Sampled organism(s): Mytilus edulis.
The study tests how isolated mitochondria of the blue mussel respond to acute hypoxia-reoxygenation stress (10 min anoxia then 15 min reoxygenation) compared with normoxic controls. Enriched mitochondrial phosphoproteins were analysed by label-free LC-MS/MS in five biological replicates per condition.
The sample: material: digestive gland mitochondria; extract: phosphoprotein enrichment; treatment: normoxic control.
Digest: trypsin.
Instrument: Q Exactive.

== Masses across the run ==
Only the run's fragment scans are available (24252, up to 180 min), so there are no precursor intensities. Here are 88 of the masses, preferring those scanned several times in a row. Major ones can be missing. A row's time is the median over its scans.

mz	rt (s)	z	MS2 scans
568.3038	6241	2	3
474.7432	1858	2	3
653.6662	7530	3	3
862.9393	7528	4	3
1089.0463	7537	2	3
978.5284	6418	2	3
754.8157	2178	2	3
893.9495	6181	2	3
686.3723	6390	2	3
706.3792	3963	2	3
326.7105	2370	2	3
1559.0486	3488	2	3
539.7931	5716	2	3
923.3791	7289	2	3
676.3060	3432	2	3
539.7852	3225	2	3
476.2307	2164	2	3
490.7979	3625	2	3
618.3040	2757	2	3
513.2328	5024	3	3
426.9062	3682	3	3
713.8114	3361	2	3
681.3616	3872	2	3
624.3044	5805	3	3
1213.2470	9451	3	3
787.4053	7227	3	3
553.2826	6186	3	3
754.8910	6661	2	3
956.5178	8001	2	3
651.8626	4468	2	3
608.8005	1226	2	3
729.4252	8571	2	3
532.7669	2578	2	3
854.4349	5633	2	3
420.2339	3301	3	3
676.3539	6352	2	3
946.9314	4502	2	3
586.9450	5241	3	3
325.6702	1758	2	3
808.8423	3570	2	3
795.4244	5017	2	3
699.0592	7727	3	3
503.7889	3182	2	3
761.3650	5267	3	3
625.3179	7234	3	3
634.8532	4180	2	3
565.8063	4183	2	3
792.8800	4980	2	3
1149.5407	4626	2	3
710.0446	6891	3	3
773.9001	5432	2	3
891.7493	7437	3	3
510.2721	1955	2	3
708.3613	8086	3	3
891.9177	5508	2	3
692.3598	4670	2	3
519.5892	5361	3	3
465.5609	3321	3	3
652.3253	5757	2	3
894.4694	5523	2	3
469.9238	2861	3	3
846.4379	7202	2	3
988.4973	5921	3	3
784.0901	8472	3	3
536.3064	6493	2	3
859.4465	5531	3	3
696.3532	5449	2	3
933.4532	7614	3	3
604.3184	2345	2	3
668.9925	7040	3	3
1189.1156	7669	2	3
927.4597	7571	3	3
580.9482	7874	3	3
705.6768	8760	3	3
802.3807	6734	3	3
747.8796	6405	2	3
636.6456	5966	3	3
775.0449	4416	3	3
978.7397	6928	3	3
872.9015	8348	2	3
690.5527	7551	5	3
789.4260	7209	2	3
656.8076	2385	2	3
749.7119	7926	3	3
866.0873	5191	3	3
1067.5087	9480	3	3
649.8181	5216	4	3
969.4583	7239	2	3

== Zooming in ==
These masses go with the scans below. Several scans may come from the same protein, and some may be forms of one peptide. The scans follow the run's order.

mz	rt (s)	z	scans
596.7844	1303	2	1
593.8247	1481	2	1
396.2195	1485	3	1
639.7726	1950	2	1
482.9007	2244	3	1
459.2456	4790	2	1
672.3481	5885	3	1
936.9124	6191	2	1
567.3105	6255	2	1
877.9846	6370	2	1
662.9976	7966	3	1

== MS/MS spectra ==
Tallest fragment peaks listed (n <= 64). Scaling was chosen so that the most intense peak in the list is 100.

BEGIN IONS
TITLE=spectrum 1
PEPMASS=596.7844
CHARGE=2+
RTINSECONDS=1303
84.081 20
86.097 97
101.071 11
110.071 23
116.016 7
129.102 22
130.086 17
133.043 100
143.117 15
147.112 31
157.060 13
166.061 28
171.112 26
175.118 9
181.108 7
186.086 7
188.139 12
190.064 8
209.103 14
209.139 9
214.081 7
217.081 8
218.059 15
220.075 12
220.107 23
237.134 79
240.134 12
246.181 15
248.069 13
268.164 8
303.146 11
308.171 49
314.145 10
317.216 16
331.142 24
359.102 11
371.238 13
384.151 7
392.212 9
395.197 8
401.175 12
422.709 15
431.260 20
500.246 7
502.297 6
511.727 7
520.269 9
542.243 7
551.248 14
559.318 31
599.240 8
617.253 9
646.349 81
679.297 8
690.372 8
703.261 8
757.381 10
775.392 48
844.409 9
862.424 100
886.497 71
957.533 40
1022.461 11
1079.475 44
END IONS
Peptide candidates: {"LGC(cam)SESGANAVK": "near certain"}
Source protein: G protein-coupled receptor kinase (MEDL_46527, A0A8S3TJX5)
Ions assigned: 133.043 -> imm(C(cam)); 862.424 -> y9; 86.097 -> imm(L/I); 646.349 -> y7; 775.392 -> y8; 1079.475 -> y11; 559.318 -> y6; 147.112 -> y1; 171.112 -> b2; 331.142 -> b3; 129.102 -> y1-H2O; 84.081 -> imm(K-NH3); 431.260 -> y4; 130.086 -> y1-NH3; 317.216 -> y3; 422.709 -> y9-H2O^2+; 143.117 -> a2; 218.059 -> internal GC(cam); 246.181 -> y2; 248.069 -> internal C(cam)S; 220.075 -> internal C(cam)S-CO; 1022.461 -> y10; 303.146 -> a3; 314.145 -> internal GANA; 757.381 -> y8-H2O; 844.409 -> y9-H2O; 217.081 -> internal SE; 190.064 -> internal GC(cam)-CO; 511.727 -> y10^2+; 186.086 -> internal AN; 502.297 -> y5

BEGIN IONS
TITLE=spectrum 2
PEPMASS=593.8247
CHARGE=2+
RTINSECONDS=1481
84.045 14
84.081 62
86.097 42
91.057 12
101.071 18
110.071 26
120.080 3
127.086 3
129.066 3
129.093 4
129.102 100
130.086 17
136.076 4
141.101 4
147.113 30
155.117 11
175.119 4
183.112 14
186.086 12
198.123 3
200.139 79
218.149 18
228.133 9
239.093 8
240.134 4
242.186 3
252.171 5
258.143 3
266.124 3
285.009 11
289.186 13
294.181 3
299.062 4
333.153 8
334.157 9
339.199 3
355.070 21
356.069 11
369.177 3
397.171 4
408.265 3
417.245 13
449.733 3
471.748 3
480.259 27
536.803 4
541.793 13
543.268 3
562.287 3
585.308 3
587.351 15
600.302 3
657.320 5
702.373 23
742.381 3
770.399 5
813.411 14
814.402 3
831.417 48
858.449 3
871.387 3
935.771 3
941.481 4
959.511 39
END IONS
Peptide candidates: {"NLKEDGIQAAK": "near certain"}
Source protein: GNAO (MEDL_18185, A0A8S3RAD4)
Ions assigned: 129.102 -> y1-H2O; 200.139 -> a2; 84.081 -> imm(K-NH3); 831.417 -> y8; 86.097 -> imm(L/I); 959.511 -> y9; 147.113 -> y1; 480.259 -> y9^2+; 702.373 -> y7; 218.149 -> y2; 101.071 -> imm(Q); 130.086 -> y1-NH3; 587.351 -> y6; 84.045 -> imm(E-H2O); 813.411 -> y8-H2O; 417.245 -> y4; 289.186 -> y3; 228.133 -> b2; 657.320 -> b6; 770.399 -> b7; 536.803 -> y10^2+; 240.134 -> internal KE-H2O; 585.308 -> precursor-NH3^2+; 471.748 -> y9-NH3^2+; 242.186 -> internal LK; 600.302 -> b5; 258.143 -> internal KE; 814.402 -> y8-NH3; 449.733 -> b8^2+; 294.181 -> y6^2+; 339.199 -> b3-NH3

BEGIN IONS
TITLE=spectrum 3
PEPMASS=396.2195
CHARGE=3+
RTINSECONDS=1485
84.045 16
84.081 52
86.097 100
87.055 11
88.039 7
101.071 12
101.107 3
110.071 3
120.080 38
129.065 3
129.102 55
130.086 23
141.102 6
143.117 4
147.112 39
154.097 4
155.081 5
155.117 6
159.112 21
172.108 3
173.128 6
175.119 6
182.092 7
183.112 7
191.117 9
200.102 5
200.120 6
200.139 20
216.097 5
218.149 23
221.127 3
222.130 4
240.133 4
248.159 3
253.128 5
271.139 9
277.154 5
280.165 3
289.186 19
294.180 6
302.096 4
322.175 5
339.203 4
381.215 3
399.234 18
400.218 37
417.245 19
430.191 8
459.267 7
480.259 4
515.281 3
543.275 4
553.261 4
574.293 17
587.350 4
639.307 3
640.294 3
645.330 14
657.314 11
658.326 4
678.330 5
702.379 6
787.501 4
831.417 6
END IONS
The same neutral mass as scan 2, in a different charge state and at about the same time. Recurring here: scan 2's y2, y3, y4, y6, y6^2+, y7, y8 and y9^2+.
Peptide candidates: {"NLKEDGIQAAK": "near certain"}
Source protein: GNAO (MEDL_18185, A0A8S3RAD4)
Ions assigned: 86.097 -> imm(L/I); 129.102 -> y1-H2O; 84.081 -> imm(K-NH3); 147.112 -> y1; 400.218 -> y4-NH3; 130.086 -> y1-NH3; 218.149 -> y2; 200.139 -> a2; 289.186 -> y3; 417.245 -> y4; 399.234 -> y4-H2O; 84.045 -> imm(E-H2O); 101.071 -> imm(Q); 87.055 -> a1; 657.314 -> b6; 271.139 -> internal QAA; 430.191 -> internal KEDG; 88.039 -> imm(D); 831.417 -> y8; 294.180 -> y6^2+; 702.379 -> y7; 200.102 -> internal QA; 587.350 -> y6; 339.203 -> b3-NH3; 480.259 -> y9^2+; 302.096 -> internal EDG; 639.307 -> b6-H2O; 640.294 -> b6-NH3; 101.107 -> imm(K); 172.108 -> internal QA-CO

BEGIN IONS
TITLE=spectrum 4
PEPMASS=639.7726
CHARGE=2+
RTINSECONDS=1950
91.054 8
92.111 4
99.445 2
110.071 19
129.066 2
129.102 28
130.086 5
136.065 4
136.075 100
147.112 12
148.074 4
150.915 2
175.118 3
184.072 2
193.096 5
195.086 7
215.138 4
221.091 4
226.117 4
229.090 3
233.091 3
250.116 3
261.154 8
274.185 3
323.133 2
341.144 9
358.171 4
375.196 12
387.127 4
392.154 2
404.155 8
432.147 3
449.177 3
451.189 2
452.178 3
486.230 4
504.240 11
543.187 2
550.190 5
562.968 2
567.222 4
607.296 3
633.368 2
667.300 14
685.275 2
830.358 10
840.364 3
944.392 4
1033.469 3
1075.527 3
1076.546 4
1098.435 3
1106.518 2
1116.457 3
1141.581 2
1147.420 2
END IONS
Peptide candidates: not identified

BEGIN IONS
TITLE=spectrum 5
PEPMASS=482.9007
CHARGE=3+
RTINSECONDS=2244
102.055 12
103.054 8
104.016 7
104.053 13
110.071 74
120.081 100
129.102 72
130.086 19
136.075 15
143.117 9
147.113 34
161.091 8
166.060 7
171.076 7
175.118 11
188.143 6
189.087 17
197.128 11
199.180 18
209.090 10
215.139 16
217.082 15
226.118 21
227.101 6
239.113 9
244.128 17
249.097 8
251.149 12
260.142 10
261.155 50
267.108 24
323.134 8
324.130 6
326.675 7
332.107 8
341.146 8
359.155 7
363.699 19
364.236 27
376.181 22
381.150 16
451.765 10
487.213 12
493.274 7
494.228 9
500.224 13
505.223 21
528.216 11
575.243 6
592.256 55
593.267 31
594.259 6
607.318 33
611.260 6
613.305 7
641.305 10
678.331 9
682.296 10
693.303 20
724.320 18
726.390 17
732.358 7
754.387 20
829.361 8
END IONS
Peptide candidates: {"IIHEGGFTSEDNK": "near certain"}
Source protein: GNAO (MEDL_18185, A0A8S3RAD4)
Ions assigned: 120.081 -> imm(F); 110.071 -> imm(H); 129.102 -> y1-H2O; 592.256 -> y5; 261.155 -> y2; 147.113 -> y1; 607.318 -> b6; 364.236 -> b3; 267.108 -> internal HE; 376.181 -> y3; 505.223 -> y4; 693.303 -> y6; 754.387 -> b7; 130.086 -> y1-NH3; 199.180 -> a2; 244.128 -> y2-NH3; 189.087 -> internal TS; 726.390 -> a7; 381.150 -> internal HEGG; 217.082 -> internal SE; 487.213 -> y4-H2O; 102.055 -> imm(E); 251.149 -> internal IH; 239.113 -> internal HE-CO; 161.091 -> internal TS-CO; 332.107 -> internal SED; 249.097 -> internal HE-H2O; 171.076 -> internal TS-H2O; 493.274 -> b4; 359.155 -> y3-NH3; 324.130 -> internal HEG

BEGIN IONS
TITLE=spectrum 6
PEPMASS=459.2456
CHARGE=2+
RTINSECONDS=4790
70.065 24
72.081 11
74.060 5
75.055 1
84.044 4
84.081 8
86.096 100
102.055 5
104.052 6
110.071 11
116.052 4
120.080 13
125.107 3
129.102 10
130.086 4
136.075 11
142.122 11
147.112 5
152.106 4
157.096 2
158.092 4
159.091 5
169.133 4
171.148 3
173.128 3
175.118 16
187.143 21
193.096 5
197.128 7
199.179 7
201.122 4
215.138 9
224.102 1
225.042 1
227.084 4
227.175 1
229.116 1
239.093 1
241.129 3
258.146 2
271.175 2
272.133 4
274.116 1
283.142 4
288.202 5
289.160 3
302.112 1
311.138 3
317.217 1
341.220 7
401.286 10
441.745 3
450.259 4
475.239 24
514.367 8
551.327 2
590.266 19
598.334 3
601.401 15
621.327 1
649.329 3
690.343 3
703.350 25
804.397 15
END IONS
Peptide candidates: {"LTLDWNR": "near certain"}
Source protein: TRPM2 (MEDL_43346, A0A8S3TJJ3)
Ions assigned: 86.096 -> imm(L/I); 703.350 -> y5; 475.239 -> y3; 187.143 -> a2; 590.266 -> y4; 175.118 -> y1; 804.397 -> y6; 215.138 -> b2; 197.128 -> b2-H2O; 74.060 -> imm(T); 159.091 -> imm(W); 201.122 -> internal LD-CO; 272.133 -> y2-NH3; 158.092 -> y1-NH3; 289.160 -> y2; 274.116 -> internal DW-CO; 302.112 -> internal DW; 229.116 -> internal LD

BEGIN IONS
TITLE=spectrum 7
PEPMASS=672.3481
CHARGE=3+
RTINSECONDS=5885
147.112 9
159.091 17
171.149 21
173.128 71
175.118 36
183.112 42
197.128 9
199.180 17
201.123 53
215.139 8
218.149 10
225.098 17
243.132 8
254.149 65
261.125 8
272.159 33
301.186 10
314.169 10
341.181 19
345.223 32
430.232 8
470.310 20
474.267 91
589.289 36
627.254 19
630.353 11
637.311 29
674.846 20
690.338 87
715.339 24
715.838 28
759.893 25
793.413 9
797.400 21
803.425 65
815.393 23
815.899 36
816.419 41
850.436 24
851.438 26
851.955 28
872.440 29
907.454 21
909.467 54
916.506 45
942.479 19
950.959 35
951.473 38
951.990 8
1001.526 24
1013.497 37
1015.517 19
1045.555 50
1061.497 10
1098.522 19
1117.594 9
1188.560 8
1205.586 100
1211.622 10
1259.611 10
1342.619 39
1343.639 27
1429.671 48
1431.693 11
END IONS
Peptide candidates: {"LSALSLSHC(cam)ELLTDEGIR as its M+1 isotope": "near certain"}
Source protein: FBXL2_20 (MEDL_15824, A0A8S3R368)
Ions assigned: 1205.586 -> y10; 474.267 -> y4; 690.338 -> y6; 173.128 -> a2; 803.425 -> y7; 254.149 -> b3-H2O; 201.123 -> b2; 1045.555 -> y9; 1429.671 -> y12; 916.506 -> y8; 183.112 -> b2-H2O; 1342.619 -> y11; 951.473 -> b9-H2O; 815.899 -> y14^2+ isotope; 175.118 -> y1; 589.289 -> y5; 950.959 -> y17^2+; 272.159 -> b3; 345.223 -> y3; 715.838 -> y12^2+ isotope; 715.339 -> y12^2+; 815.393 -> y14^2+; 907.454 -> y16^2+; 1098.522 -> b10; 225.098 -> internal SH; 1211.622 -> b11; 197.128 -> internal LT-H2O; 1188.560 -> y10-NH3; 243.132 -> internal EL; 215.139 -> internal LT

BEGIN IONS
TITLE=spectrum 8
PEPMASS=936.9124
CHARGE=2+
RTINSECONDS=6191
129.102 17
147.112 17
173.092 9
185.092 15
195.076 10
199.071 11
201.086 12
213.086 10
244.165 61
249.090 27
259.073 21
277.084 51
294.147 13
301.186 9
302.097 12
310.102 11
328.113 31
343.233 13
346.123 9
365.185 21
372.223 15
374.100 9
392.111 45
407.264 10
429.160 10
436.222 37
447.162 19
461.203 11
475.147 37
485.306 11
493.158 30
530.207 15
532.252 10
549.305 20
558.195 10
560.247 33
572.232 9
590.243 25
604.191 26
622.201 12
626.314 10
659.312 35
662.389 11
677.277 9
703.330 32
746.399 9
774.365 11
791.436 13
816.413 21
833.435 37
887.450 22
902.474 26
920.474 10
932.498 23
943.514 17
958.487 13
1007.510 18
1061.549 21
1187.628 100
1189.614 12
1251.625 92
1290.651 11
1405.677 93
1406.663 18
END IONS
Peptide candidates: {"M(ox)EDTEPFSEELLAAM(ox)K": "near certain"}
Source protein: GNAO (MEDL_18185, A0A8S3RAD4)
Ions assigned: 1187.628 -> y11-CH4SO; 1251.625 -> y11; 277.084 -> b2; 392.111 -> b3; 475.147 -> b4-H2O; 436.222 -> y4; 703.330 -> internal PFSEEL; 328.113 -> b3-CH4SO; 493.158 -> b4; 249.090 -> a2; 604.191 -> b5-H2O; 590.243 -> internal PFSEE; 259.073 -> b2-H2O; 365.185 -> y3; 549.305 -> y5; 1007.510 -> y9; 129.102 -> y1-H2O; 147.112 -> y1; 372.223 -> y4-CH4SO; 294.147 -> y2; 791.436 -> y7; 622.201 -> b5; 662.389 -> y6; 485.306 -> y5-CH4SO; 461.203 -> internal EPFS; 429.160 -> b4-CH4SO; 626.314 -> y11^2+; 213.086 -> b2-CH4SO; 920.474 -> y8; 374.100 -> b3-H2O; 346.123 -> internal EDT; 301.186 -> y3-CH4SO

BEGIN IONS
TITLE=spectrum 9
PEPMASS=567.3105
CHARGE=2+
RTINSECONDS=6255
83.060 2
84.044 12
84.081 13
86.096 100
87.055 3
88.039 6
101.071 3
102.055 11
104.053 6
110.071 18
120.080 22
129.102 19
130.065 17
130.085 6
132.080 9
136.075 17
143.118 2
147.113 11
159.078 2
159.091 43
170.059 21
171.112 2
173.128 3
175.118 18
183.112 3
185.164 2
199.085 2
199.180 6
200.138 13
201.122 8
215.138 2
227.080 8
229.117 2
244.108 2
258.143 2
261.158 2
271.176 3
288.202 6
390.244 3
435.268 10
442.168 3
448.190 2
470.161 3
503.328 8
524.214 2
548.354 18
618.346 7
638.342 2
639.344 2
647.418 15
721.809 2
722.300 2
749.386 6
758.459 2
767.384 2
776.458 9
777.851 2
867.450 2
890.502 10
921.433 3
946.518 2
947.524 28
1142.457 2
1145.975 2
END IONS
Peptide candidates: {"WGNEVLFLR": "near certain"}
Source protein: Methyltransferase FkbM domain-containing protein (MEDL_21065, A0A8S3RF50)
Ions assigned: 86.096 -> imm(L/I); 159.091 -> imm(W); 947.524 -> y8; 120.080 -> imm(F); 175.118 -> y1; 548.354 -> y4; 647.418 -> y5; 84.044 -> imm(E-H2O); 102.055 -> imm(E); 890.502 -> y7; 435.268 -> y3; 776.458 -> y6; 201.122 -> internal EV-CO; 288.202 -> y2; 87.055 -> imm(N); 470.161 -> b4-NH3; 271.176 -> y2-NH3; 229.117 -> internal EV; 244.108 -> b2; 261.158 -> internal LF; 758.459 -> y6-H2O

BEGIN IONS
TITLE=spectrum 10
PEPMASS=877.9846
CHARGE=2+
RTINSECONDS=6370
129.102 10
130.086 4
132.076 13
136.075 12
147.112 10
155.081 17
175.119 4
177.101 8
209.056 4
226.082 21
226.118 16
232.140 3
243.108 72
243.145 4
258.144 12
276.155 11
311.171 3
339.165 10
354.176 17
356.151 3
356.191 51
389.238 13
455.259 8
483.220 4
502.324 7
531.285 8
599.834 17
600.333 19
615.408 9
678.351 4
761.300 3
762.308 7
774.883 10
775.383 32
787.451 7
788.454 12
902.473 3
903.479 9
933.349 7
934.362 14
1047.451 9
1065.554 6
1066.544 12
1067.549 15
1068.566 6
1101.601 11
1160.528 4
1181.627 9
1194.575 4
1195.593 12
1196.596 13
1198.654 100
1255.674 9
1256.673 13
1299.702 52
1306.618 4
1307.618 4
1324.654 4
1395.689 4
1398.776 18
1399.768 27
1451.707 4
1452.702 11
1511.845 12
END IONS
Peptide candidates: unassigned
Some peaks fit a peptide that may have been co-isolated: NQLVTPPVQVFGIEGR (2+), giving 175.119 -> y1; 232.140 -> y2; 243.108 -> b2; 356.191 -> b3; 455.259 -> b4; 531.285 -> y5; 1101.601 -> y10; 1198.654 -> y11; 1299.702 -> y12; 1398.776 -> y13

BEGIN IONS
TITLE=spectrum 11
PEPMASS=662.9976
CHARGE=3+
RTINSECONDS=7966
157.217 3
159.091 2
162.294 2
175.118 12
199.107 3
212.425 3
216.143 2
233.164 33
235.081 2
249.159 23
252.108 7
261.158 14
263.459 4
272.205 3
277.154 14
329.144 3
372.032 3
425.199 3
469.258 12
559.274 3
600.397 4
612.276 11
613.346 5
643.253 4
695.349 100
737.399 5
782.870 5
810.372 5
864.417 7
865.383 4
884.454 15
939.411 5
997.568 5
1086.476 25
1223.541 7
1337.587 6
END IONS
Peptide candidates: {"FLYLINHFEDPEFFR": "near certain"}
Source protein: TRPM2 (MEDL_43346, A0A8S3TJJ3)
Ions assigned: 695.349 -> y5; 233.164 -> a2; 1086.476 -> y8; 249.159 -> internal LY-CO; 884.454 -> b7-NH3; 277.154 -> internal LY; 261.158 -> b2; 175.118 -> y1; 469.258 -> y3; 612.276 -> y9^2+; 1223.541 -> y9; 252.108 -> internal NH; 1337.587 -> y10; 939.411 -> y7; 810.372 -> y6

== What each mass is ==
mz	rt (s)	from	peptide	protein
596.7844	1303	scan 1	LGC(cam)SESGANAVK	G protein-coupled receptor kinase (A0A8S3TJX5)
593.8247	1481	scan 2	NLKEDGIQAAK	GNAO (A0A8S3RAD4)
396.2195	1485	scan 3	NLKEDGIQAAK	GNAO (A0A8S3RAD4)
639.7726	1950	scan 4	unknown	-
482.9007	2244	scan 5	IIHEGGFTSEDNK	GNAO (A0A8S3RAD4)
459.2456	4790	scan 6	LTLDWNR	TRPM2 (A0A8S3TJJ3)
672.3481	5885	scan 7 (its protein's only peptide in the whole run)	LSALSLSHC(cam)ELLTDEGIR as its M+1 isotope	FBXL2_20 (A0A8S3R368) (rests on one peptide)
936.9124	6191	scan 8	M(ox)EDTEPFSEELLAAM(ox)K	GNAO (A0A8S3RAD4)
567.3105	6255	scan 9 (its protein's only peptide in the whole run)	WGNEVLFLR	Methyltransferase FkbM domain-containing protein (A0A8S3RF50) (rests on one peptide)
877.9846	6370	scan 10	unknown	-
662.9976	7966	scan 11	FLYLINHFEDPEFFR	TRPM2 (A0A8S3TJJ3)

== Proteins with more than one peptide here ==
- Scans 2, 3, 5 and 8: 3 peptides of GNAO (MEDL_18185, A0A8S3RAD4). These scans cover residues 22-32, 55-67 and 114-129 of its 354 residues.
- Scans 6 and 11: 2 peptides of TRPM2 (MEDL_43346, A0A8S3TJJ3). These scans cover residues 422-428 and 485-499 of its 1274 residues.